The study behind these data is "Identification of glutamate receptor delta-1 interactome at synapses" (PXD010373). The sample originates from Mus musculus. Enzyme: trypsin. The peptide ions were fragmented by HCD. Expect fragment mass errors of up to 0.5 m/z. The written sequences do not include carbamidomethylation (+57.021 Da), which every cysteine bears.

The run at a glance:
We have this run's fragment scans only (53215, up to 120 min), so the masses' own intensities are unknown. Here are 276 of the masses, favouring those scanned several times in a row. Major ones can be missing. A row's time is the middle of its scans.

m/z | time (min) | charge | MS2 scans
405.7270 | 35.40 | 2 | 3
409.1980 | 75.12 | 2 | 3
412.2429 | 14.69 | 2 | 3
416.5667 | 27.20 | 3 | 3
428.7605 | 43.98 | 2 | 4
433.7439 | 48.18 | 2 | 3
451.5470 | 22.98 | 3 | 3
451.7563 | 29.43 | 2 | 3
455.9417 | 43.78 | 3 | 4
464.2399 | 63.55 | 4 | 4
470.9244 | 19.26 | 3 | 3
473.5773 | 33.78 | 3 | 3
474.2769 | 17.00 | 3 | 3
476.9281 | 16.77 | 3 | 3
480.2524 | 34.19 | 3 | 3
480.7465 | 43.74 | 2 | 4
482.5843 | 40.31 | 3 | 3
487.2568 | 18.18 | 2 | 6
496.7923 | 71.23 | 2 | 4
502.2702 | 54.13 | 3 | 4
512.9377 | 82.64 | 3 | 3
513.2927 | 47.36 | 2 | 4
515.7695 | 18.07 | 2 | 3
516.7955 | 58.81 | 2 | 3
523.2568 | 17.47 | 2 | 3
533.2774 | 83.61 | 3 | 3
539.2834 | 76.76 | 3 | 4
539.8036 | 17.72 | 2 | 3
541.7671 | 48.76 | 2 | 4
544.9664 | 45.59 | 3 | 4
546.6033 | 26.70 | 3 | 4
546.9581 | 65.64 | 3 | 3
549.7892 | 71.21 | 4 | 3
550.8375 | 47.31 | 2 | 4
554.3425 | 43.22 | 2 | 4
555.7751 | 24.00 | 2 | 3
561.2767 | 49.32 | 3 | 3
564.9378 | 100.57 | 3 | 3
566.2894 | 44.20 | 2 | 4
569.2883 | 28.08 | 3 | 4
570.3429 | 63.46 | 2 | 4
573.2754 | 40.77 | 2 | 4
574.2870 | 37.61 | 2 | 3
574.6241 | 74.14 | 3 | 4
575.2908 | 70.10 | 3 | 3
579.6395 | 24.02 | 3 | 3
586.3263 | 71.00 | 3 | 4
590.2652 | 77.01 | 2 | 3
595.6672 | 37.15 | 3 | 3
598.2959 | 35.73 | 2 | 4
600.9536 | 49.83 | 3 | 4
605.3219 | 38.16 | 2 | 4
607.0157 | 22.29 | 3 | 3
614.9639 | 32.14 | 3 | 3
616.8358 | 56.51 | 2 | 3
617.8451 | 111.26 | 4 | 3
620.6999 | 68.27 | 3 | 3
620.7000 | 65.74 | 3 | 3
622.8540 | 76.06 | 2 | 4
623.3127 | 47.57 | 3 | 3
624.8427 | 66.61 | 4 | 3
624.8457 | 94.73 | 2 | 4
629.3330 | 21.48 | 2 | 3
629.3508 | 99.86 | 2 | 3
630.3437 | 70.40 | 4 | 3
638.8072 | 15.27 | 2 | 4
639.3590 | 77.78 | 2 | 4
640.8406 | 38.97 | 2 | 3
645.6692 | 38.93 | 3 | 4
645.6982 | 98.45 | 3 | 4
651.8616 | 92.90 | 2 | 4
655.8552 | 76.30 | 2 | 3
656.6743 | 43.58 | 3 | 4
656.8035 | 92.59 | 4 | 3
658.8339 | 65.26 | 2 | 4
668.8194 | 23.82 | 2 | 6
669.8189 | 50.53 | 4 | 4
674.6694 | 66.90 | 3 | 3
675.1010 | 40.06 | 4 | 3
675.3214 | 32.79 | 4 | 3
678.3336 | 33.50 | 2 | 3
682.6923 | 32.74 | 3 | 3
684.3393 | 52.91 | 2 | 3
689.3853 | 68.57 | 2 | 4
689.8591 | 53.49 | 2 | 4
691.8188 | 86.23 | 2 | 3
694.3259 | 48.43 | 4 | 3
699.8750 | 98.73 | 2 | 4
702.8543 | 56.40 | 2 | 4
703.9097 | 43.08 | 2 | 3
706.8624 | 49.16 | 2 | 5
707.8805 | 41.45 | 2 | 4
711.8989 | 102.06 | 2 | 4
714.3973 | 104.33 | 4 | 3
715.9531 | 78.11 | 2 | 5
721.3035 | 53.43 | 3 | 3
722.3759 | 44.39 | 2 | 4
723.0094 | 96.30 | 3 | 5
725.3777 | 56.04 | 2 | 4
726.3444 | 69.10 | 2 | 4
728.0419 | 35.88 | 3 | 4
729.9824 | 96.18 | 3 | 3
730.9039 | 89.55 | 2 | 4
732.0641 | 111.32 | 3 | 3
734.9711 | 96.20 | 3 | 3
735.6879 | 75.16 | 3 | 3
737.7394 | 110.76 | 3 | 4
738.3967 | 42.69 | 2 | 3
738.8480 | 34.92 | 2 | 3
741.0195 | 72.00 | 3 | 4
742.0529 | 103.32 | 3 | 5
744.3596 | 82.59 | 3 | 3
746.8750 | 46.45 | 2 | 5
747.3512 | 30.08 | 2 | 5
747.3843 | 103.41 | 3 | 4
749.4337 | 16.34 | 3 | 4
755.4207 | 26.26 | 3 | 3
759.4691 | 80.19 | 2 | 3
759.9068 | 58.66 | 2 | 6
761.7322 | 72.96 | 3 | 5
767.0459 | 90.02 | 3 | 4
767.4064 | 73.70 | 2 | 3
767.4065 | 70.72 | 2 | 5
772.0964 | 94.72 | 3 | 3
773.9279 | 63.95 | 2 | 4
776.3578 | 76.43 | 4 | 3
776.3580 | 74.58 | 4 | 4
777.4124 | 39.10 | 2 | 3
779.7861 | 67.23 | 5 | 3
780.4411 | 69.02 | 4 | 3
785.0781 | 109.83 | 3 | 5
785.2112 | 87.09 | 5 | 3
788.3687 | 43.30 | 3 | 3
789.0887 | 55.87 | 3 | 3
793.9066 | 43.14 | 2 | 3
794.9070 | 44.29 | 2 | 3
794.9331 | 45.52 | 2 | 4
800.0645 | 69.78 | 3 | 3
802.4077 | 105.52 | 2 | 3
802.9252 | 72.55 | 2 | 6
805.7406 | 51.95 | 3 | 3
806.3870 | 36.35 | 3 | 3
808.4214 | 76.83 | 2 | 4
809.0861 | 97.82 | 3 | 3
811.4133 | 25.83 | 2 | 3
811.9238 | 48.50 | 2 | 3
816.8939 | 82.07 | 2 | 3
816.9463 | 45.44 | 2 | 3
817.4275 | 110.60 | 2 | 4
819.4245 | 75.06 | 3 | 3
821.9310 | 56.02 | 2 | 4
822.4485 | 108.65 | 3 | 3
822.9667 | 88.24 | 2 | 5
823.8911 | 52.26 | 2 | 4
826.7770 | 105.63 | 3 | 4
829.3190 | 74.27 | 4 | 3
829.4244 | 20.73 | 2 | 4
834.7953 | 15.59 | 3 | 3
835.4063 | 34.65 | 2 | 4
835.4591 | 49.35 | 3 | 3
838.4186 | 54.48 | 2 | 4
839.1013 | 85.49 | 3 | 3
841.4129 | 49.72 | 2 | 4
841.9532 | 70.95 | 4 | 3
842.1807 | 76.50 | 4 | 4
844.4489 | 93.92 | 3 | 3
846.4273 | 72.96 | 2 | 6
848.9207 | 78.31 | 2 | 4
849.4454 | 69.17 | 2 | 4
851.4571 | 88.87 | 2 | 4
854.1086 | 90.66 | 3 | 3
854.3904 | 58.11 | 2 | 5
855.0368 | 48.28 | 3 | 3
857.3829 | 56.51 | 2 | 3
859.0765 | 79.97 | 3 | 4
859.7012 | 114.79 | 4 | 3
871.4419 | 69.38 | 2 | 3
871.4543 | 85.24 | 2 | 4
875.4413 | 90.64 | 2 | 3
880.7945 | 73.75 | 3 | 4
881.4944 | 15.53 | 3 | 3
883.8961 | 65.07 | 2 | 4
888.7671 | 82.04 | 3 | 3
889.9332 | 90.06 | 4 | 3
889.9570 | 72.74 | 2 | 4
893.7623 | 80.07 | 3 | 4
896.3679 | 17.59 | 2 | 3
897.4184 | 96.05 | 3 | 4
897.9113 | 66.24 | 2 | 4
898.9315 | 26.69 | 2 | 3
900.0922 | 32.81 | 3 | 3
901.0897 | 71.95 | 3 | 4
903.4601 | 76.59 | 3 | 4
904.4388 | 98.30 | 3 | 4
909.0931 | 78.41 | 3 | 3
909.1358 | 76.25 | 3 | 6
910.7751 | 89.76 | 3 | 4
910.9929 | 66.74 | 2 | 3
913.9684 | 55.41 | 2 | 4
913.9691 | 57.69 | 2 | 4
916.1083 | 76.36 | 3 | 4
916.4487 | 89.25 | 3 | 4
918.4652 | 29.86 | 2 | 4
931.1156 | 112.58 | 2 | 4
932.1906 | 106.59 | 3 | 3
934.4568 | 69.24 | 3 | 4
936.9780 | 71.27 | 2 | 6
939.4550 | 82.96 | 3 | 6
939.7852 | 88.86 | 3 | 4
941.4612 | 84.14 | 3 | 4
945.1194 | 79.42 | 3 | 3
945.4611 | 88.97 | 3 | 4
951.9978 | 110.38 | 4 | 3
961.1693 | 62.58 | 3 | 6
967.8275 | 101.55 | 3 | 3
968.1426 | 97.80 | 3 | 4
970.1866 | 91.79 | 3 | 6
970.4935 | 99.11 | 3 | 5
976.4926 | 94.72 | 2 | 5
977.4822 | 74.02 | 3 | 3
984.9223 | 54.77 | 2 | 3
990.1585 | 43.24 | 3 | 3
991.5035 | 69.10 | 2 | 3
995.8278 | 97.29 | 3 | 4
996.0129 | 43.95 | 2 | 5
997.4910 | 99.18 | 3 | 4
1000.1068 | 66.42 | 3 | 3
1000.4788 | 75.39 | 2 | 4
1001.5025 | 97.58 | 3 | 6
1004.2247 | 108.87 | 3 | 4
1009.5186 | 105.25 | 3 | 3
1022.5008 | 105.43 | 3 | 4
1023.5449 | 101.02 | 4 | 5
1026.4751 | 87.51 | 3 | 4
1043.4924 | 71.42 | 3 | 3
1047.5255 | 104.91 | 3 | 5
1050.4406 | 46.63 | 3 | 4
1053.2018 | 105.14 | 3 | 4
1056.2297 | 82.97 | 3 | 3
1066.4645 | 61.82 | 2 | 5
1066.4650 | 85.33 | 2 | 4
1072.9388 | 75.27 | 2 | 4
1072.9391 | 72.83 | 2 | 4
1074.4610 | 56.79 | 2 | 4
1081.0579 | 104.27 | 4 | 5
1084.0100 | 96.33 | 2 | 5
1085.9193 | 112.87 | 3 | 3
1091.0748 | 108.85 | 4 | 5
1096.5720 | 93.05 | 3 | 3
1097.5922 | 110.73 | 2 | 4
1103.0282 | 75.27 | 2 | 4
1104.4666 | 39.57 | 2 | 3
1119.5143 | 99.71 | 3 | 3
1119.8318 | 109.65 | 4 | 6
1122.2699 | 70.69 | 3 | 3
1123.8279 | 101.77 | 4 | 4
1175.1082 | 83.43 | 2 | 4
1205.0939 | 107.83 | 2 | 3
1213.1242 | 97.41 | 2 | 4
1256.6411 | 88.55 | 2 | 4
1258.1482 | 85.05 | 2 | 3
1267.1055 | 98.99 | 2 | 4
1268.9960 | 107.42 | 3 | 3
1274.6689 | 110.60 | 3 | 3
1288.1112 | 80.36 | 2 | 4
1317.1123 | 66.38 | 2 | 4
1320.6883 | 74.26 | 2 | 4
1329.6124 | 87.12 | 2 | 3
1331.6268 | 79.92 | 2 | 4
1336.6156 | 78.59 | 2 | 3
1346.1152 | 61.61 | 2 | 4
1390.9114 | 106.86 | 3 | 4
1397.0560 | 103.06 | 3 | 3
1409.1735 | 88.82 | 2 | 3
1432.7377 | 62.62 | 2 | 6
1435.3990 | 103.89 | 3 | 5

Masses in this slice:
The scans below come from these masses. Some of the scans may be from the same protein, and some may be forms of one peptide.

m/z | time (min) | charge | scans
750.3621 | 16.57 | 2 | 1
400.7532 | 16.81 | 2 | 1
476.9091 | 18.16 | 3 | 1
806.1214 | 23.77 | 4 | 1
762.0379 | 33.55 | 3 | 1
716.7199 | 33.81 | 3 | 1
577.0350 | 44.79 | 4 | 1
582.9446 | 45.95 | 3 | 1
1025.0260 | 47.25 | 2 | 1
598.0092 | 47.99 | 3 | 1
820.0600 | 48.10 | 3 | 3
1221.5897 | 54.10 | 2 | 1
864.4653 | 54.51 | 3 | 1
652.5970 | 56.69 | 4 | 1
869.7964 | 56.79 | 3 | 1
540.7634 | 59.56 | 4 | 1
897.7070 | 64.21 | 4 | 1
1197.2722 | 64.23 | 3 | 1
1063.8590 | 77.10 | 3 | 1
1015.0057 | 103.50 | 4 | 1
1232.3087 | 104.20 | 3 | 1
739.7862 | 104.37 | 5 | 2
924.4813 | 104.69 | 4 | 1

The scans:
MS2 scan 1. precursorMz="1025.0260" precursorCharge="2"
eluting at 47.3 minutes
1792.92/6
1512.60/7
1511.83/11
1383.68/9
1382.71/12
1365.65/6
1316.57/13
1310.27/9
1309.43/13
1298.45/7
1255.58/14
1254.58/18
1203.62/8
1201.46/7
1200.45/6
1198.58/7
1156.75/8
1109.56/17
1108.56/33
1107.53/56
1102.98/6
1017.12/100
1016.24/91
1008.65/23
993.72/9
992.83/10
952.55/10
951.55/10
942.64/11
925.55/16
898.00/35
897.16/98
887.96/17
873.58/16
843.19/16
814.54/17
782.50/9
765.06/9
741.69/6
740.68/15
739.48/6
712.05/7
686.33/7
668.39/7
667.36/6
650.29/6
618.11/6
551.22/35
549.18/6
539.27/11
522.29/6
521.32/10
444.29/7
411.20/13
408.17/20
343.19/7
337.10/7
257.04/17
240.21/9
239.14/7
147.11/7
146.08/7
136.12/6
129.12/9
Annotation: y1 +K = 147.11 | y3 +PV = 343.19 | y4 +T = 444.29 | y6 +HS = 668.39 | y7 +A = 739.48 | y11 = 1107.53 | y12 +F = 1254.58 | y13 +Q = 1382.71 | y14 +E = 1511.83 | y17 +PAL = 1792.92 | y17^2 = 897.16 | b2 +QQ = 257.04 | b6 = 667.36 | y1-H2O = 129.12 | y13-NH3 = 1365.65 | y17-H2O^2 = 887.96 | b2-H2O = 239.14 | b3-NH3 = 337.10 | b4-NH3 = 408.17 | b5-NH3 = 521.32 | parent-H2O^2 = 1016.24 | y11+i = 1108.56 | y12+i = 1255.58 | y13+i = 1383.68
Proposed sequence: QQPALEQFPEAAAHSTPVK
Estimated confidence: 99%
Lower-ranked matches: none in contention

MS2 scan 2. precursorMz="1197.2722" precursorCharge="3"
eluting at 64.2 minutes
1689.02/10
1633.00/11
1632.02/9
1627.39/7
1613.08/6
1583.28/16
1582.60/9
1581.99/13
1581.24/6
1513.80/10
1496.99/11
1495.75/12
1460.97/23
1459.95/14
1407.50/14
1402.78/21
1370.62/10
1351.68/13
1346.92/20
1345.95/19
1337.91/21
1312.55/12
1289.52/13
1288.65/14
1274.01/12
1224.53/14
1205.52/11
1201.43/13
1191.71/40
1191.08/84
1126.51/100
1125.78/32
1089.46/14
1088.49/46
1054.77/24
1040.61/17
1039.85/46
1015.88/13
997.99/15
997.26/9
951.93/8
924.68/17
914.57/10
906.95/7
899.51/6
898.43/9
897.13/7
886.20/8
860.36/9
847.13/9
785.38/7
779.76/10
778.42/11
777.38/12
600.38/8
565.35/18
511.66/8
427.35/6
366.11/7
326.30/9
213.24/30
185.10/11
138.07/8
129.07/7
Annotation: y5 = 565.35 | y7 +PD = 777.38 | y8 +H = 914.57 | y12 = 1370.62 | y16^2 = 906.95 | y23^2 = 1288.65 | y25^2 +ID = 1402.78 | y27^2 +AD = 1495.75 | y29^2 +GD = 1581.99 | y30^3 +T = 1088.49 | y31^2 +I = 1689.02 | y31^3 = 1126.51 | b2 +IV = 213.24 | b3 +I = 326.30 | b4 +T = 427.35 | b8 = 785.38 | b9 +I = 898.43 | b24^2 = 1274.01 | y1-H2O = 129.07 | a2 = 185.10 | parent-H2O^3 = 1191.08 | b9+i = 899.51
Proposed sequence: IVITGDADIDHDQALAQ[+0.9840]AIKEAKEQHPDMSVTK at M+1
Estimated confidence: 35%
Lower-ranked matches: IVITGDADIDHDQ[+0.9840]ALAQAIKEAKEQHPDMSVTK at M+1 (prob. 35%); IVITGDADIDHDQALAQAIKEAKEQHPDMSVTK at M+2 (prob. 10%); IVITGDADIDHDQALAQAIKEAKEQ[+0.9840]HPDMSVTK at M+1 (prob. 10%)

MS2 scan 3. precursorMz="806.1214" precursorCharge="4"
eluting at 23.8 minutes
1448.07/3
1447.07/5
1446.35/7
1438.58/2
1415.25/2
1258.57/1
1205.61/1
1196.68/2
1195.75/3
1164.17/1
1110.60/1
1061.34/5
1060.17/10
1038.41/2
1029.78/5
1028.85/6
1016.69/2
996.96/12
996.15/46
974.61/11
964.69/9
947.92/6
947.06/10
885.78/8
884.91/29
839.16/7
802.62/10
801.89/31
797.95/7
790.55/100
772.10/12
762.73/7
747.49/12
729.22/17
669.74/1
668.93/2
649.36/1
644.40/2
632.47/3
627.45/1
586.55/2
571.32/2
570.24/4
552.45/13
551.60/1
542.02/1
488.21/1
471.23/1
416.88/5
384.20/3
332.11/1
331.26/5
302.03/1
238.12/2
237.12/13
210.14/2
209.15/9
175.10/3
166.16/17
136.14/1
Annotation: y1 +R = 175.10 | y2 +R = 331.26 | y2^2 = 166.16 | y7^2 = 416.88 | y20^3 = 729.22 | y24^3 = 839.16 | y25^3 +H = 884.91 | y27^3 +SV = 947.06 | y28^3 +M[+15.9949] = 996.15 | y29^3 +V = 1028.85 | b2 +HV = 237.12 | b3 +M[+15.9949] = 384.20 | b5 +SV = 570.24 | b19^3 = 668.93 | b20^2 +D = 1060.17 | b28^2 = 1446.35 | b28^3 = 964.69 | b29^3 +R = 1016.69 | a2 = 209.15 | y10^2 or b5-H2O = 552.45 | parent-H2O^4 = 801.89 | b5+i = 571.32
Proposed sequence: HVM[+15.9949]SVHASGDASHTARDEVDAAESTPTDRR
Estimated confidence: 99%
Lower-ranked matches: none in contention

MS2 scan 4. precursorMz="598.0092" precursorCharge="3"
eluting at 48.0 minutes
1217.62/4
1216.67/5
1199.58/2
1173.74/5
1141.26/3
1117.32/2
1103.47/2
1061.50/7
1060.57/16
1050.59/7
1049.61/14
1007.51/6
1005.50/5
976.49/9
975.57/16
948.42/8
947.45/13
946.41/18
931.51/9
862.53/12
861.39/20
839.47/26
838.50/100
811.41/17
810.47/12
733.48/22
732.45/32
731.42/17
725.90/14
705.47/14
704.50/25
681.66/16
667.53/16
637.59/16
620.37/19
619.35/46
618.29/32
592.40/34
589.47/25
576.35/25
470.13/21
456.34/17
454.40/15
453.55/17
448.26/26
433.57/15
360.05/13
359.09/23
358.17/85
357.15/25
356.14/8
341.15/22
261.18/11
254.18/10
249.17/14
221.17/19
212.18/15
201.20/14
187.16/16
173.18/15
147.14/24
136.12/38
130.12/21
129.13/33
Annotation: y1 +K = 147.14 | y4 +PGF = 448.26 | y5 +K = 576.35 | y6 +Q = 704.50 | y8 +NL = 931.51 | y9 +E = 1060.57 | y10 +L = 1173.74 | b3 +RLS = 357.15 | b4 +V = 456.34 | b5 +Y = 619.35 | b6 +L = 732.45 | b7 +E = 861.39 | b8 +N = 975.57 | b10 +LQ = 1216.67 | b10-NH3 = 1199.58 | a1 or y1-H2O = 129.13 | parent-H2O^3 = 592.40 | Y immonium = 136.12 | b5+i = 620.37 | y6+i = 705.47 | b7+i = 862.53 | b8+i = 976.49 | y9+i = 1061.50 | b10+i = 1217.62
Proposed sequence: RLSVYLENLQKPGFK
Estimated confidence: 99%
Lower-ranked matches: none in contention

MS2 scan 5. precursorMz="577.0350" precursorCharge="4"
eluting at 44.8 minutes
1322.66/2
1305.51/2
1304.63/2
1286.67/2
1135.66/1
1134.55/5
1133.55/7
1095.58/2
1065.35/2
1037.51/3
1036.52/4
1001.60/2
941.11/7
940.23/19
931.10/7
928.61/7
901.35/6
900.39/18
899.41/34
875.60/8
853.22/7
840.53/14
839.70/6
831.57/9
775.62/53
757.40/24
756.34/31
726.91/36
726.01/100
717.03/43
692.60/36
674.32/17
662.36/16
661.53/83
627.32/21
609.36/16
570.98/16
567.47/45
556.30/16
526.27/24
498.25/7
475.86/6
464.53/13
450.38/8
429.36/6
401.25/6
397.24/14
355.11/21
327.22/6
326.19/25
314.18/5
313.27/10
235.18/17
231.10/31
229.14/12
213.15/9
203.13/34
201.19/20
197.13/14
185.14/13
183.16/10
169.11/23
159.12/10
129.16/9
Annotation: y6 = 674.32 | y8 +PQ = 899.41 | y8^2 = 450.38 | y9 +H = 1036.52 | y10 +P = 1133.55 | y10^2 = 567.47 | y12^2 +ST = 661.53 | y13^2 +E = 726.01 | y14^2 +V = 775.62 | y16^2 +AE = 875.60 | y17^2 +E = 940.23 | y19^3 +PV = 692.60 | b2 +TE = 231.10 | b5 +PVE = 556.30 | b6 +A = 627.32 | b7 +E = 756.34 | y1-H2O = 129.16 | y13-H2O^2 = 717.03 | y17-H2O^2 = 931.10 | b2-H2O = 213.15 | a2 = 203.13 | y8+i = 900.39 | y10+i = 1134.55
Proposed sequence: TEPVEAEVESTPHPQPLSTEK
Estimated confidence: 99%
Lower-ranked matches: none in contention

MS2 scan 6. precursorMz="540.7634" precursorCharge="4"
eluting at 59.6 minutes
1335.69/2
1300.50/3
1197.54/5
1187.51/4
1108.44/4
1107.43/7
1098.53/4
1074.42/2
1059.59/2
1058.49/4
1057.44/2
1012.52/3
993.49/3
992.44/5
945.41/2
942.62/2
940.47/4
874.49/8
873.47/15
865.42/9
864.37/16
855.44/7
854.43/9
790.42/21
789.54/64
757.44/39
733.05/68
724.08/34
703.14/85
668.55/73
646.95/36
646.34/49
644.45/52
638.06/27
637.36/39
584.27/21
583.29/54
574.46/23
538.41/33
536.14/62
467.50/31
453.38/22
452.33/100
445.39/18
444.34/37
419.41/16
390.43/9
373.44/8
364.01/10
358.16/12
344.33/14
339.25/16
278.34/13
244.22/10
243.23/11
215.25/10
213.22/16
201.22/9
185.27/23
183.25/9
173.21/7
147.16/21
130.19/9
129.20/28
Annotation: y1 +K = 147.16 | y2 +M = 278.34 | y7 = 864.37 | y8 +K = 992.44 | y9 +D = 1107.43 | y11 +DL = 1335.69 | y11^2 = 668.55 | y12^2 +E = 733.05 | y13^2 +L = 789.54 | y16^3 +NLM = 646.34 | b3 +HSN = 339.25 | b4 +L = 452.33 | b5 +M = 583.29 | b8 +LED = 940.47 | y1-H2O = 129.20 | b4+i = 453.38 | b5+i = 584.27 | y7+i = 865.42 | y8+i = 993.49 | y9+i = 1108.44
Proposed sequence: HSNLMLEDLDKTQDELMK
Estimated confidence: 99%
Lower-ranked matches: none in contention

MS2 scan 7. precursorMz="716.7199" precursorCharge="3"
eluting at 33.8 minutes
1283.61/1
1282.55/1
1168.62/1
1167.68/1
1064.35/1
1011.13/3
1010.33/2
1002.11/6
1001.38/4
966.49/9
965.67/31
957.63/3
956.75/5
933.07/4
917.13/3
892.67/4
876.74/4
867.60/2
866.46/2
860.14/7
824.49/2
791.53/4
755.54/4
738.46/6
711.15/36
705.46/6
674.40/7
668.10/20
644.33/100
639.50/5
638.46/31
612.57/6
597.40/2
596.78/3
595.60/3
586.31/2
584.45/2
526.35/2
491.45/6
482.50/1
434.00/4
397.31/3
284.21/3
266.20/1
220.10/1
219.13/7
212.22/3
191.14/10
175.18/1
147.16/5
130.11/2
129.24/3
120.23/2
Annotation: y1 +K = 147.16 | y2 +H = 284.21 | y3 +L = 397.31 | y4 +E = 526.35 | y6 +VI = 738.46 | y7^2 +K = 434.00 | y8^2 +D = 491.45 | y10^2 +LE = 612.57 | y13^2 +TKE = 791.53 | y14^2 +H = 860.14 | y15^2 +N = 917.13 | y16^2 +P = 965.67 | y16^3 = 644.33 | b2 +FA = 219.13 | b10 = 1167.68 | b13^2 +DKV = 755.54 | b15^2 +IE = 876.74 | b16^2 +L = 933.07 | a2 = 191.14 | parent-H2O^3 = 711.15 | b10+i = 1168.62
Proposed sequence: FAPNHTKELEDKVIELHK
Estimated confidence: 99%
Lower-ranked matches: none in contention

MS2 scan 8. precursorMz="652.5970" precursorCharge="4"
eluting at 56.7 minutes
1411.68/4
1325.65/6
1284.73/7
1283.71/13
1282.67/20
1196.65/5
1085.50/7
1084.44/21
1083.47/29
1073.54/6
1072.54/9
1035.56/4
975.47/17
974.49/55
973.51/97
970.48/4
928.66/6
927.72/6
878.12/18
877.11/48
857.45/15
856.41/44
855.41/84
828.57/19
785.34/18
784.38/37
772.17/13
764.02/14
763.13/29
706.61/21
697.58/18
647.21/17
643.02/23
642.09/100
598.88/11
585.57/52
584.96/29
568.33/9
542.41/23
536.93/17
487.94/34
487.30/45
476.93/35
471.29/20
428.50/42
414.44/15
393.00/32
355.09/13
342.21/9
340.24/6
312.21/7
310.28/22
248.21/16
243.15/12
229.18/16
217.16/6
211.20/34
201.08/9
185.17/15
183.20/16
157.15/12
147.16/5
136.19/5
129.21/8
Annotation: y1 +K = 147.16 | y2 +T = 248.21 | y8 = 973.51 | y8^2 = 487.30 | y9 +V = 1072.54 | y9^2 = 536.93 | y11 +PL = 1282.67 | y11^2 = 642.09 | y12 +E = 1411.68 | y12^2 = 706.61 | y12^3 = 471.29 | y13^2 +I = 763.13 | y14^2 +M = 828.57 | y15^2 +P = 877.11 | y17^2 +DA = 970.48 | y17^3 = 647.21 | b2 +LA = 185.17 | b7 = 784.38 | b7^2 = 393.00 | b8 +A = 855.41 | b9^2 +P = 476.93 | b10 +M = 1083.47 | b10^2 = 542.41 | b11 +I = 1196.65 | b11^2 = 598.88 | b12 +E = 1325.65 | y12-H2O^2 = 697.58 | a2 = 157.15 | y11^3 or b8^2 = 428.50 | b7+i = 785.34 | b8+i = 856.41 | y8+i = 974.49 | y9+i = 1073.54 | b10+i = 1084.44 | y11+i = 1283.71
Proposed sequence: LAARQEDAPMIEPLVPEEKLETK
Estimated confidence: 99%
Lower-ranked matches: none in contention

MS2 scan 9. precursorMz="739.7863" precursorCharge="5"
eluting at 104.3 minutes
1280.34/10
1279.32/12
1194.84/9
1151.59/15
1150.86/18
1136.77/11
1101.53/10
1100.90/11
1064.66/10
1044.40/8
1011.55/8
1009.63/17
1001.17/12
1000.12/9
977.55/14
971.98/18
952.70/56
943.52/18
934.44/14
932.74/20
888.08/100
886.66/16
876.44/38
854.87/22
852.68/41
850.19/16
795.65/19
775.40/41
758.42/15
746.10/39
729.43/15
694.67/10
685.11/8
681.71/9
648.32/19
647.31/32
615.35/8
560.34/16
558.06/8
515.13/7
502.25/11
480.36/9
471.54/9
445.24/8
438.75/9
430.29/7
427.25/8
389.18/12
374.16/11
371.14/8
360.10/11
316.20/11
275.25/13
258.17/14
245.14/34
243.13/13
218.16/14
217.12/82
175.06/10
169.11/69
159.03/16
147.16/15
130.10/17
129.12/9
Annotation: y1 +K = 147.16 | y2 +Q = 275.25 | y3 +V = 374.16 | y4 +W = 560.34 | y5 +S = 647.31 | y6 +Q = 775.40 | y7 +T = 876.44 | y7^2 = 438.75 | y8 +T = 977.55 | y10 +SS = 1151.59 | y20^3 = 746.10 | b2 +LM = 245.14 | b3 +D = 360.10 | b8^2 = 430.29 | b18^2 = 971.98 | y1-H2O = 129.12 | y1-NH3 = 130.10 | y2-NH3 = 258.17 | b6-H2O = 615.35 | a2 = 217.12 | a4 = 389.18 | y9 or y29^3 = 1064.66 | b22^2 or y33^3 = 1194.84 | W immonium = 159.03
Proposed sequence: LMDGSEILSLLESARKPTEFIGGVSSTTQSWVQK
Estimated confidence: 90%
Lower-ranked matches: none in contention

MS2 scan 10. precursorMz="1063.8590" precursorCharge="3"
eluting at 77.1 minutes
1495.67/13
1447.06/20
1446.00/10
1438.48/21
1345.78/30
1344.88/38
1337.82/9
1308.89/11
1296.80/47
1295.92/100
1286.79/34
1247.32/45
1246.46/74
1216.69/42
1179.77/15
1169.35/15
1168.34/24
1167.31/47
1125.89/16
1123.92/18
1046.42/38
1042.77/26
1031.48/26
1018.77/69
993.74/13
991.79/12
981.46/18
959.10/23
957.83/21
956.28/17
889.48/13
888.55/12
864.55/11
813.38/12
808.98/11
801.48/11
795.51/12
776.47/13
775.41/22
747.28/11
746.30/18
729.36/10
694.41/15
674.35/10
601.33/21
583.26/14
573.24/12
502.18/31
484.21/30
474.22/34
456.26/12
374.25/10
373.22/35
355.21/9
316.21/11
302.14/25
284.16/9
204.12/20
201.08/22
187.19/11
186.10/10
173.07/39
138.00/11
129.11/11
Annotation: y4 = 474.22 | y5 +V = 573.24 | y6 +T = 674.35 | y7 +T = 775.41 | y8 +I = 888.55 | y11 +TNL = 1216.69 | y15^2 = 801.48 | y17^2 +T[+79.9663]K = 956.28 | y20^2 +YAT = 1123.92 | y27^3 = 959.10 | y28^2 +D = 1495.67 | b2 +SL = 201.08 | b3 +D = 316.21 | b5 +GE = 502.18 | b6 +V = 601.33 | y1-H2O = 129.11 | y4-H2O = 456.26 | y18-H3PO4^2 = 957.83 | y22-H3PO4^2 = 1167.31 | y24-H3PO4^2 = 1246.46 | y25-H3PO4^2 = 1295.92 | b5-H2O = 484.21 | b6-H2O = 583.26 | b21-H3PO4^2 = 1046.42 | a2 = 173.07 | y3^2 or b4^2 = 187.19 | b4-H2O or y3-H2O = 355.21 | y3 or b4 = 373.22 | y25^2 or y12 = 1344.88 | parent-H3PO4^3 = 1031.48 | y7+i = 776.47
Proposed sequence: SLDGEVGTGQYATT[+79.9663]KGISQTNLITTVTPEK
Estimated confidence: 35%
Lower-ranked matches: SLDGEVGTGQYATTKGIS[+79.9663]QTNLITTVTPEK (prob. 25%); SLDGEVGTGQYAT[+79.9663]TKGISQTNLITTVTPEK (prob. 25%)

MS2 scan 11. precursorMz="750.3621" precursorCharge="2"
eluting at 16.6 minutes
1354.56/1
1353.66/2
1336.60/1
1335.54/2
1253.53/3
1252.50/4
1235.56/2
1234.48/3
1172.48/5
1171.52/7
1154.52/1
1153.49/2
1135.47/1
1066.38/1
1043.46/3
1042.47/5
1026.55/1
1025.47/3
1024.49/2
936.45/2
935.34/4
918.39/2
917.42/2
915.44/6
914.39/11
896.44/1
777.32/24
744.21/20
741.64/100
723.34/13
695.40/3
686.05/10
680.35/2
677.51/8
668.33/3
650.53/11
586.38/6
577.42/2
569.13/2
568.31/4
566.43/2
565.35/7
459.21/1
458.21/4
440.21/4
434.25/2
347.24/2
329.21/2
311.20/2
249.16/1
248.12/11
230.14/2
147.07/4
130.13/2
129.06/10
Annotation: y1 +K = 147.07 | y2 +T = 248.12 | y3 +V = 347.24 | y4 +S = 434.25 | y5 +M = 565.35 | y7 +PD = 777.32 | y8 +H = 914.39 | y9 +Q = 1042.47 | y10 +E = 1171.52 | y11^2 +K = 650.53 | y12^2 +A = 686.05 | b4 = 458.21 | b6 +QH = 723.34 | b8 +PD = 935.34 | b11 +MSV = 1252.50 | y1-H2O = 129.06 | y8-H2O = 896.44 | y9-H2O = 1024.49 | y9-NH3 = 1025.47 | b4-H2O = 440.21 | b5-H2O = 568.31 | b8-H2O = 917.42 | b10-H2O = 1135.47 | b11-H2O = 1234.48 | b12-H2O = 1335.54 | a6 = 695.40 | parent-H2O^2 = 741.64 | b4+i = 459.21 | y5+i = 566.43 | y8+i = 915.44 | b8+i = 936.45 | y9-NH3+i = 1026.55 | y9+i = 1043.46 | y10+i = 1172.48 | b11+i = 1253.53
Proposed sequence: EAKEQHPDMSVTK
Estimated confidence: 99%
Lower-ranked matches: none in contention

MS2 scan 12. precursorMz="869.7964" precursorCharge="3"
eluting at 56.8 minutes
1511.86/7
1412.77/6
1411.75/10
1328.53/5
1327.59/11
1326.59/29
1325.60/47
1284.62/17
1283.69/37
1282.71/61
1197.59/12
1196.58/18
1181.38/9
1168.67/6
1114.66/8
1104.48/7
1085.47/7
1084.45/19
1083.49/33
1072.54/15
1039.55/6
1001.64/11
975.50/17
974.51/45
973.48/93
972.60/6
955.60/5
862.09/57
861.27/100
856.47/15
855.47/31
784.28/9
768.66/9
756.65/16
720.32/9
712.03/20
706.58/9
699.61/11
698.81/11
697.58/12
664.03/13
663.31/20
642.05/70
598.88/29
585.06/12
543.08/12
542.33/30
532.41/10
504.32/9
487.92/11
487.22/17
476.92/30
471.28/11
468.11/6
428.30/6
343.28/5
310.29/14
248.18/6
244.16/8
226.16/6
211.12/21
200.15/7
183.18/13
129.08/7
The same neutral mass as scan 8, in a different charge state and at about the same time. Shared peaks include scan 8's y8, y8^2, y9, y11, y11^2, y12, y12^2 and y12^3.
Annotation: y2 +TK = 248.18 | y8 = 973.48 | y8^2 = 487.22 | y9 +V = 1072.54 | y11 +PL = 1282.71 | y11^2 = 642.05 | y12 +E = 1411.75 | y12^2 = 706.58 | y12^3 = 471.28 | y15^3 +PMI = 585.06 | b7 = 784.28 | b8 +A = 855.47 | b9^2 +P = 476.92 | b10 +M = 1083.49 | b10^2 = 542.33 | b11 +I = 1196.58 | b11^2 = 598.88 | b12 +E = 1325.60 | b12^2 = 663.31 | b13^2 +P = 712.03 | b14^2 +L = 768.66 | y1-H2O = 129.08 | y8-H2O = 955.60 | y12-H2O^2 = 697.58 | b8+i = 856.47 | y8+i = 974.51 | b10+i = 1084.45 | b11+i = 1197.59 | y11+i = 1283.69 | b12+i = 1326.59 | y12+i = 1412.77
Proposed sequence: LAARQEDAPMIEPLVPEEKLETK
Estimated confidence: 90%
Lower-ranked matches: none in contention

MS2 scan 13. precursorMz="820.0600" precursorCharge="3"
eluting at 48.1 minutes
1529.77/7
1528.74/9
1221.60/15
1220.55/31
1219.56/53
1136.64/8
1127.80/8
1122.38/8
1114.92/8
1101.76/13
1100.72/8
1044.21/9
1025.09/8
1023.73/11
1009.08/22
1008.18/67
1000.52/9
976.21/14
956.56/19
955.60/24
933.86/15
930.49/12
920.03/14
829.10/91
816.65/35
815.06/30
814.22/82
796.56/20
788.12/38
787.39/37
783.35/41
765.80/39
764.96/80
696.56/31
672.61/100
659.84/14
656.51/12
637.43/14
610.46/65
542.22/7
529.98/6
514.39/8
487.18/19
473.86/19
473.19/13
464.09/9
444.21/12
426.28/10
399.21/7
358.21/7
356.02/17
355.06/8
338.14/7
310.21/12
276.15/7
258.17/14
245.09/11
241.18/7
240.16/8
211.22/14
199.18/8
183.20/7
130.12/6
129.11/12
Annotation: y2 +EK = 276.15 | y11 = 1219.56 | y11^2 = 610.46 | y14 +PLV = 1528.74 | y14^2 = 764.96 | y15^2 +E = 829.10 | y18^2 +PM[+15.9949]I = 1008.18 | y18^3 = 672.61 | b4 = 444.21 | b8 = 930.49 | b9^2 +P = 514.39 | y1-H2O = 129.11 | b2-H2O = 240.16 | b3-H2O = 355.06 | b3-NH3 = 356.02 | b4-H2O = 426.28 | b7-H2O = 783.35 | b2 or y2-H2O = 258.17 | y12^2 or b12-H2O^2 = 659.84 | parent-H2O^3 = 814.22 | y11+i = 1220.55 | y14+i = 1529.77
Proposed sequence: QEDAPM[+15.9949]IEPLVPEETKQSSGEK
Estimated confidence: 90%
Lower-ranked matches: none in contention

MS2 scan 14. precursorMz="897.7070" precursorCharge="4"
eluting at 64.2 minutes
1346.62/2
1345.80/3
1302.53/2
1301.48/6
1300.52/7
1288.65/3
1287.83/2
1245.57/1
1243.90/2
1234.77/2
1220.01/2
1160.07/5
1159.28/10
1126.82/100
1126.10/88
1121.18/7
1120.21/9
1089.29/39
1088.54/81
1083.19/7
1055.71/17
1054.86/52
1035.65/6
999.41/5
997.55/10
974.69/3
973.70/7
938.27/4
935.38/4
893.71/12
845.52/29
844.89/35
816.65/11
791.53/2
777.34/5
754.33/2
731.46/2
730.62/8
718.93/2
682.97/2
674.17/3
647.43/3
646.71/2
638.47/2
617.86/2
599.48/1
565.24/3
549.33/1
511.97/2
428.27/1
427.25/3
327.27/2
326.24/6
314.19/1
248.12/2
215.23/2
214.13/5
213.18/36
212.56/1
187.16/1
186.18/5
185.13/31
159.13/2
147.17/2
Annotation: y5 = 565.24 | y7 +PD = 777.34 | y17^3 = 647.43 | y24^2 = 1345.80 | y25^3 +I = 935.38 | y26^3 +D = 973.70 | y28^3 +DA = 1035.65 | y29^3 +G = 1054.86 | y30^3 +T = 1088.54 | y31^3 +I = 1126.10 | y32^3 +V = 1159.28 | b2 +IV = 213.18 | b3 +I = 326.24 | b4 +T = 427.25 | a2 = 185.13 | y31-H2O^3 or y31-NH3^3 = 1120.21
Proposed sequence: IVITGDADIDHDQALAQAIKEAKEQHPDMSVTK
Estimated confidence: 99%
Lower-ranked matches: none in contention

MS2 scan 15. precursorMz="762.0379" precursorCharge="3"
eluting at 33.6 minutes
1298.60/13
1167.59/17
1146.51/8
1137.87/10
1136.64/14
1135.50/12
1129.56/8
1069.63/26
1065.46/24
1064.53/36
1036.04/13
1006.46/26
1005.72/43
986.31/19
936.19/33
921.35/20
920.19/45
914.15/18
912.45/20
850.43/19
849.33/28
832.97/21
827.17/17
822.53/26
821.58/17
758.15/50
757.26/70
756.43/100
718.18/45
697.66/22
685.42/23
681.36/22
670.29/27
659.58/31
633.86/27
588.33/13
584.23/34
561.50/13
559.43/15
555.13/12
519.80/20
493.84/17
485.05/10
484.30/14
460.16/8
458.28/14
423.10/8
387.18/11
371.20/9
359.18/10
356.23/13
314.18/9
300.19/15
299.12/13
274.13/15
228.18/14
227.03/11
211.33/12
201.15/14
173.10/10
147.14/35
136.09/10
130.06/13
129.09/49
Annotation: y1 +K = 147.14 | y4 +NAK = 460.16 | y7 +FLE = 849.33 | y8 +H = 986.31 | y8^2 = 493.84 | y9^2 +M = 559.43 | y11^2 +AE = 659.58 | b6 = 670.29 | b9^2 +PAE = 484.30 | b10^2 +A = 519.80 | b11 +E = 1167.59 | b11^2 = 584.23 | b12 +M = 1298.60 | b13^2 +H = 718.18 | b18^2 = 1005.72 | b19^2 +K = 1069.63 | y1-H2O = 129.09 | y6-NH3 = 685.42 | parent-H2O^3 = 756.43 | y7+i = 850.43
Proposed sequence: SHRGMTPAEAEMHFLENAKK
Estimated confidence: 90%
Lower-ranked matches: none in contention

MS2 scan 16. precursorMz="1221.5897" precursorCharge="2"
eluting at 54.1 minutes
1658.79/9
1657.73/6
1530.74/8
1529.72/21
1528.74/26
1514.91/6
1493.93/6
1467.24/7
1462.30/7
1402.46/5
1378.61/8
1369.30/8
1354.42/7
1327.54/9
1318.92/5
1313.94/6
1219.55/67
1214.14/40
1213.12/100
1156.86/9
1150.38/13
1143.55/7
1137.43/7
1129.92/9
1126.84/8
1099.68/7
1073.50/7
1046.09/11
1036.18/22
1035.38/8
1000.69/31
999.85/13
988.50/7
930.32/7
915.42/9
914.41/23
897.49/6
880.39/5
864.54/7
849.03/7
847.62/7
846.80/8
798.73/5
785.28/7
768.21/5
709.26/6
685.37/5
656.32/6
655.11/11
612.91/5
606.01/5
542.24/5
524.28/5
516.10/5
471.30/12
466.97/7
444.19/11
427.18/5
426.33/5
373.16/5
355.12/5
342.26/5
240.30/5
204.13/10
Against scan 13, the neutral mass is about 15.99 Da lighter. The peaks in common include scan 13's b4, y11 and y14. Shifted by that mass, divided by the ion's charge: that scan's b8 to 914.41, y18^2 to 999.85.
Annotation: y8 = 864.54 | y11 +PEE = 1219.55 | y14 +PLV = 1528.74 | y15 +E = 1657.73 | y18^2 +PMI = 999.85 | b3 +QED = 373.16 | b4 +A = 444.19 | b7 +PMI = 785.28 | b8 +E = 914.41 | b3-H2O = 355.12 | b4-H2O = 426.33 | b4-NH3 = 427.18 | b5-NH3 = 524.28 | b6-NH3 = 655.11 | b7-NH3 = 768.21 | b8-NH3 = 897.49 | b8+i = 915.42 | y14+i = 1529.72
Proposed sequence: QEDAPMIEPLVPEETKQSSGEK
Estimated confidence: 90%
Lower-ranked matches: none in contention

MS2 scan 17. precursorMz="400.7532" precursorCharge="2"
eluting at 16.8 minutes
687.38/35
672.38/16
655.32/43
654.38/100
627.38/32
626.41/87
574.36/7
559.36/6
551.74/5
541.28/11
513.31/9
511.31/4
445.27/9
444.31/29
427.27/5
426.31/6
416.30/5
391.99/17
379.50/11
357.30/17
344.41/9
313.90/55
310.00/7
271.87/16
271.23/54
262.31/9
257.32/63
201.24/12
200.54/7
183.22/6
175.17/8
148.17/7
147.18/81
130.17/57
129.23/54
Annotation: y1 +K = 147.18 | y6 = 687.38 | y6^2 = 344.41 | b2 +LS = 201.24 | b5 +RSP = 541.28 | b5^2 = 271.23 | b6 +L = 654.38 | y1-H2O = 129.23 | y1-NH3 = 130.17 | b2-H2O = 183.22 | a4 = 416.30 | y3 or b3 = 357.30 | y4 or b4 = 444.31 | parent-H2O^2 = 391.99 | b6+i = 655.32
Proposed sequence: LSRSPLK
Estimated confidence: 98%
Lower-ranked matches: none in contention

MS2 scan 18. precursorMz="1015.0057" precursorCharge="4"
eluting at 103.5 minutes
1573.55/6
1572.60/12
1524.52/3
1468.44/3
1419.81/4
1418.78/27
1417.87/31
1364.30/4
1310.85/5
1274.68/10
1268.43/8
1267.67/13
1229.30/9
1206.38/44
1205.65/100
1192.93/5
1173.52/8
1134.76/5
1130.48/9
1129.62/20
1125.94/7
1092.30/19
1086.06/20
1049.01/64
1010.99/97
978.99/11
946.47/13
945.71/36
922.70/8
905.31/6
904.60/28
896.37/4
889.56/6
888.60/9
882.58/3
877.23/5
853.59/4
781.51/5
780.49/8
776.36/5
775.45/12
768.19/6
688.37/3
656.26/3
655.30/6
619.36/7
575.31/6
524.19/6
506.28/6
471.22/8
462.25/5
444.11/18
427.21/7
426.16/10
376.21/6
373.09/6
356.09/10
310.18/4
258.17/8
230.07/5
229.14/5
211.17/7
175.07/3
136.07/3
Annotation: y1 +R = 175.07 | y4 +ESA = 462.25 | y5 +L = 575.31 | y6 +L = 688.37 | y7 +S = 775.45 | y8 +L = 888.60 | y12 = 1274.68 | y26^2 = 1417.87 | y26^3 = 945.71 | y29^2 +PLV = 1572.60 | y29^3 = 1049.01 | y31^3 +IE = 1129.62 | y34^3 +APM = 1229.30 | y35^3 +D = 1267.67 | b2 +QE = 258.17 | b3 +D = 373.09 | b4 +A = 444.11 | b16^2 = 904.60 | y2-NH3 = 229.14 | b3-NH3 = 356.09 | b4-H2O = 426.16 | b5-NH3 = 524.19 | b6-NH3 = 655.30 | b8-H2O = 896.37 | a2 = 230.07 | y33^3 or b11-H2O = 1205.65 | y7+i = 776.36 | y8+i = 889.56
Proposed sequence: QEDAPMIEPLVPEETKQSSGEKLMDGSEILSLLESAR
Estimated confidence: 99%
Lower-ranked matches: none in contention

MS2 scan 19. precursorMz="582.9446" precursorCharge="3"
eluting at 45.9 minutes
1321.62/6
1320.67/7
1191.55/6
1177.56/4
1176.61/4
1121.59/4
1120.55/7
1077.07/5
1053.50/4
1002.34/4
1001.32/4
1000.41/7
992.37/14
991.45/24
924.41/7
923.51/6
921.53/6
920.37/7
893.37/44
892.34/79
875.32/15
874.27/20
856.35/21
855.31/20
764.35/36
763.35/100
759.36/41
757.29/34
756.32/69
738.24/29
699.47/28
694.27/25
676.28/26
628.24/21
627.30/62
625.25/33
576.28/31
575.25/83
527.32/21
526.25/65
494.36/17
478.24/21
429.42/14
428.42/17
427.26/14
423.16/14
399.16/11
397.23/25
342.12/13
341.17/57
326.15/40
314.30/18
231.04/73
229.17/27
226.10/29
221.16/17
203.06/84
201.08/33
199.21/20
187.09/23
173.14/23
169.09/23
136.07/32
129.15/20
Against scan 5, the neutral mass is about 558.30 Da lighter. Shared peaks include scan 5's b2, b6 and b7. Moved by the same mass: that scan's y8 to 341.17 (y3 here), y9 to 478.24 (y4 here), y10 to 575.25 (y5 here).
Annotation: y3 +PQP = 341.17 | y4 +H = 478.24 | y5 +P = 575.25 | y6 +T = 676.28 | y7 +S = 763.35 | y8 +E = 892.34 | y9 +V = 991.45 | y10 +E = 1120.55 | y11 +A = 1191.55 | y12 +E = 1320.67 | y14^2 +PV = 759.36 | b2 +TE = 231.04 | b4 +PV = 427.26 | b6 +EA = 627.30 | b6^2 = 314.30 | b7 +E = 756.32 | b8 +V = 855.31 | b8^2 = 428.42 | y2-H2O = 226.10 | b7-H2O = 738.24 | b10-H2O = 1053.50 | a2 = 203.06 | a4 = 399.16 | y5+i = 576.28 | b6+i = 628.24 | b7+i = 757.29 | y7+i = 764.35 | y8+i = 893.37 | y9+i = 992.37 | y10+i = 1121.59 | y12+i = 1321.62
Proposed sequence: TEPVEAEVESTPHPQP
Estimated confidence: 99%
Lower-ranked matches: none in contention

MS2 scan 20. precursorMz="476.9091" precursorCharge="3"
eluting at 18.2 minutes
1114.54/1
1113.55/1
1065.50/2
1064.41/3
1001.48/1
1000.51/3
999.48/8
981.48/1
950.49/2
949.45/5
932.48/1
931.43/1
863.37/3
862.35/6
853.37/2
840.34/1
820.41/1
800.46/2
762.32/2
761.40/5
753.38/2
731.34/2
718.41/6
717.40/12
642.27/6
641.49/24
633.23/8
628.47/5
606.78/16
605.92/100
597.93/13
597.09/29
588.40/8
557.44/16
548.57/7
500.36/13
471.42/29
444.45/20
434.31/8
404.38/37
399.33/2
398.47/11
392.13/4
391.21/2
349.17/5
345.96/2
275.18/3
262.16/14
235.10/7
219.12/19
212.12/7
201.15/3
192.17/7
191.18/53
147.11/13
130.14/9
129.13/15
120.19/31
Relative to scan 7, this peptide measures about 719.43 Da lighter. Shared peaks include that scan's b2 and y1. Moved by the same mass, divided by the ion's charge: scan 7's y14^2 to 500.36 (y8^2 here), y15^2 to 557.44 (y9^2 here), y16^2 to 605.92 (y10^2 here), y16^3 to 404.38 (y10^3 here).
Annotation: y1 +K = 147.11 | y2 +D = 262.16 | y3 +E = 391.21 | y5 +EL = 633.23 | y6 +K = 761.40 | y7 +T = 862.35 | y8 +H = 999.48 | y8^2 = 500.36 | y9 +N = 1113.55 | y9^2 = 557.44 | y10^2 +P = 605.92 | y10^3 = 404.38 | y11^2 +A = 641.49 | b2 +FA = 219.12 | y1-H2O = 129.13 | b2-H2O = 201.15 | a2 = 191.18 | b7^2 or y10-H2O^3 = 398.47 | F immonium = 120.19 | y6+i = 762.32 | y7+i = 863.37 | y8+i = 1000.51 | y9+i = 1114.54
Proposed sequence: FAPNHTKELEDK
Estimated confidence: 99%
Lower-ranked matches: none in contention

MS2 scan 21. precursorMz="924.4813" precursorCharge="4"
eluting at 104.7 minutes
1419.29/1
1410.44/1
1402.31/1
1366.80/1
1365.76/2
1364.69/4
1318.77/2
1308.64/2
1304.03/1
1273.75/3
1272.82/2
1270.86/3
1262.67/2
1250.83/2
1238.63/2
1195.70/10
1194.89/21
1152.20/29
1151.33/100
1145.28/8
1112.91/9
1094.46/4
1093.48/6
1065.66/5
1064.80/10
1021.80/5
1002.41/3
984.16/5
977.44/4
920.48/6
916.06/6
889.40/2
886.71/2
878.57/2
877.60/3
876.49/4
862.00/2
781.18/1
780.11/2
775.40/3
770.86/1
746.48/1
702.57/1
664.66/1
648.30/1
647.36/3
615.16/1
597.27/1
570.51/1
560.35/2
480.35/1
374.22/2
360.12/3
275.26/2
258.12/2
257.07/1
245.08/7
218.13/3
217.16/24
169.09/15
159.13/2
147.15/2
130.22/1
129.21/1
Same neutral mass as scan 9, at another charge and at about the same time. The peaks in common include scan 9's y1, y2, y3, y4, y5, y6, y7 and y8.
Annotation: y1 +K = 147.15 | y2 +Q = 275.26 | y3 +V = 374.22 | y4 +W = 560.35 | y5 +S = 647.36 | y6 +Q = 775.40 | y7 +T = 876.49 | y8 +T = 977.44 | y13 = 1364.69 | y24^2 = 1318.77 | y27^3 +LSL = 984.16 | y29^3 +EI = 1064.80 | y31^3 +GS = 1112.91 | y32^3 +D = 1151.33 | b2 +LM = 245.08 | b3 +D = 360.12 | b24^2 = 1272.82 | a2 = 217.16 | a12 = 1273.75 | b22^2 or y33^3 = 1194.89 | W immonium = 159.13 | y5+i = 648.30 | y13+i = 1365.76
Proposed sequence: LMDGSEILSLLESARKPTEFIGGVSSTTQSWVQK
Estimated confidence: 99%
Lower-ranked matches: none in contention

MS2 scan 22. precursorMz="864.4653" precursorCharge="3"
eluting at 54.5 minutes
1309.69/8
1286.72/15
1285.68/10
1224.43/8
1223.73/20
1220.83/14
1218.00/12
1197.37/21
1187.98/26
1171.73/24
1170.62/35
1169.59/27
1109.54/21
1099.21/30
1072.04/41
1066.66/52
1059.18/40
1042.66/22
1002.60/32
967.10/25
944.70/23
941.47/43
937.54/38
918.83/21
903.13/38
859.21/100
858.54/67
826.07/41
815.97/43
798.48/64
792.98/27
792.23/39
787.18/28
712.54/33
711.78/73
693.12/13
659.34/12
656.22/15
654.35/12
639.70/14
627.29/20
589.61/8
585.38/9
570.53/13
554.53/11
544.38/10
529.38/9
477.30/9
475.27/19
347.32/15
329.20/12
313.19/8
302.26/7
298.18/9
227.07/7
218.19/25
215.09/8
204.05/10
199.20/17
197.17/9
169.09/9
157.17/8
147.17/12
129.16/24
Annotation: y1 +K = 147.17 | y2 +A = 218.19 | y3 +E = 347.32 | y4 +K = 475.27 | y6 +AI = 659.34 | y8 +AQ = 858.54 | y10 +AL = 1042.66 | y11 +Q = 1170.62 | y12 +D = 1285.68 | y15^2 +IDH = 826.07 | y16^3 +D = 589.61 | y17^2 +A = 918.83 | y23^2 = 1218.00 | b9 = 941.47 | b11 +ID = 1169.59 | b11^2 = 585.38 | b17^2 = 903.13 | b18^2 +Q = 967.10 | b19^2 +A = 1002.60 | b20^2 +I = 1059.18 | b22^2 +KE = 1187.98 | b22^3 = 792.23 | b23^3 +A = 815.97 | y3-H2O = 329.20 | a1 or y1-H2O = 129.16 | y13^2 or b13^2 = 711.78 | y11+i = 1171.73
Proposed sequence: RIVITGDADIDHDQALAQAIKEAK
Estimated confidence: 99%
Lower-ranked matches: none in contention

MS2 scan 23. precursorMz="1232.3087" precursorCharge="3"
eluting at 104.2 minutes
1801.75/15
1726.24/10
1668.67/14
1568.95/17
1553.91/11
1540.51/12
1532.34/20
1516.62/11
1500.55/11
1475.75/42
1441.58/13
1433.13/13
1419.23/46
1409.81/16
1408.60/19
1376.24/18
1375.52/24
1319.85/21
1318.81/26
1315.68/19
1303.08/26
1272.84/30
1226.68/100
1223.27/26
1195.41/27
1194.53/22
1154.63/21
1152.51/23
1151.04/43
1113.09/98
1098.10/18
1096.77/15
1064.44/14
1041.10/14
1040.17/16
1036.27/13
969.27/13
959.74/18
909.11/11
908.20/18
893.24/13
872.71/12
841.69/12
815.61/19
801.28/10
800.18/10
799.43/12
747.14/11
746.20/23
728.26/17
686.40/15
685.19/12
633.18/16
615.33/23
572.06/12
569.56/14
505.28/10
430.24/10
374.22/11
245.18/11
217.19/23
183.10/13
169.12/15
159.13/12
The same neutral mass as scan 21, at another charge and at about the same time. The peaks in common include scan 21's b2, b24^2, y3, y24^2 and y32^3.
Annotation: y3 +VQK = 374.22 | y9 = 1064.44 | y24^2 = 1318.81 | y25^2 +L = 1375.52 | y26^2 +S = 1419.23 | y27^2 +L = 1475.75 | y31^2 = 1668.67 | y32^2 +D = 1726.24 | y32^3 = 1151.04 | b2 +LM = 245.18 | b6 = 633.18 | b16^2 = 872.71 | b19^2 +PTE = 1036.27 | b23^2 = 1223.27 | b24^2 +V = 1272.84 | b6-H2O = 615.33 | b7-H2O = 728.26 | b14-H2O = 1441.58 | a2 = 217.19 | b7 or y20^3 = 746.20 | parent-H2O^3 = 1226.68 | W immonium = 159.13
Proposed sequence: LMDGSEILSLLESARKPTEFIGGVSSTTQSWVQK
Estimated confidence: 90%
Lower-ranked matches: none in contention

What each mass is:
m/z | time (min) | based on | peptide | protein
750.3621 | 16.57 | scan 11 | EAKEQHPDMSVTK | Epb41l3 (or a close relative)
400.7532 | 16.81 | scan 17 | LSRSPLK | Epb41l3
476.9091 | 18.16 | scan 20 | FAPNHTKELEDK | Epb41l3
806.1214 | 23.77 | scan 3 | HVM[+15.9949]SVHASGDASHTARDEVDAAESTPTDRR | Epb41l3
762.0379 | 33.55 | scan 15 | SHRGMTPAEAEMHFLENAKK | Epb41l3
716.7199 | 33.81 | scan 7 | FAPNHTKELEDKVIELHK | Epb41l3
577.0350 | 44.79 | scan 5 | TEPVEAEVESTPHPQPLSTEK | Epb41l3
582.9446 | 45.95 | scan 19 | TEPVEAEVESTPHPQP | Epb41l3
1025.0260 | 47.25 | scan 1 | QQPALEQFPEAAAHSTPVK | Epb41l3
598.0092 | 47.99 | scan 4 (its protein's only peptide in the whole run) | RLSVYLENLQKPGFK | TCAIM (rests on one peptide)
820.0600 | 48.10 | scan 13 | QEDAPM[+15.9949]IEPLVPEETKQSSGEK | Epb41l3
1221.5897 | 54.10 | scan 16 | QEDAPMIEPLVPEETKQSSGEK | Epb41l3
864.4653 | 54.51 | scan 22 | RIVITGDADIDHDQALAQAIKEAK | Epb41l3
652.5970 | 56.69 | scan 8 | LAARQEDAPMIEPLVPEEKLETK | a variant or close relative of Epb41l3
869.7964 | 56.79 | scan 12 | LAARQEDAPMIEPLVPEEKLETK | a variant or close relative of Epb41l3
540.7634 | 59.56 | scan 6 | HSNLMLEDLDKTQDELMK | a variant or close relative of Epb41l3
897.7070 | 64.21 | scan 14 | IVITGDADIDHDQALAQAIKEAKEQHPDMSVTK | Epb41l3
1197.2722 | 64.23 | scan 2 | IVITGDADIDHDQALAQ[+0.9840]AIKEAKEQHPDMSVTK at M+1 (uncertain) | Epb41l3
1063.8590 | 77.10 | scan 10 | SLDGEVGTGQYATT[+79.9663]KGISQTNLITTVTPEK (site uncertain) | a variant or close relative of Epb41l3
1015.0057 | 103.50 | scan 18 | QEDAPMIEPLVPEETKQSSGEKLMDGSEILSLLESAR | Epb41l3
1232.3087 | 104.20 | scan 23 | LMDGSEILSLLESARKPTEFIGGVSSTTQSWVQK | Epb41l3
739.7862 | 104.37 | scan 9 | LMDGSEILSLLESARKPTEFIGGVSSTTQSWVQK | Epb41l3
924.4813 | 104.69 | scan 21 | LMDGSEILSLLESARKPTEFIGGVSSTTQSWVQK | Epb41l3

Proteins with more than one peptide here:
- Scans 1, 2, 3, 5, 6, 7, 8, 9, 10, 11, 12, 13, 14, 15, 16, 17, 18, 19, 20, 21, 22 and 23: 17 peptides of Band 4.1-like protein 3 (Epb41l3, Q9WV92) or of its close relatives.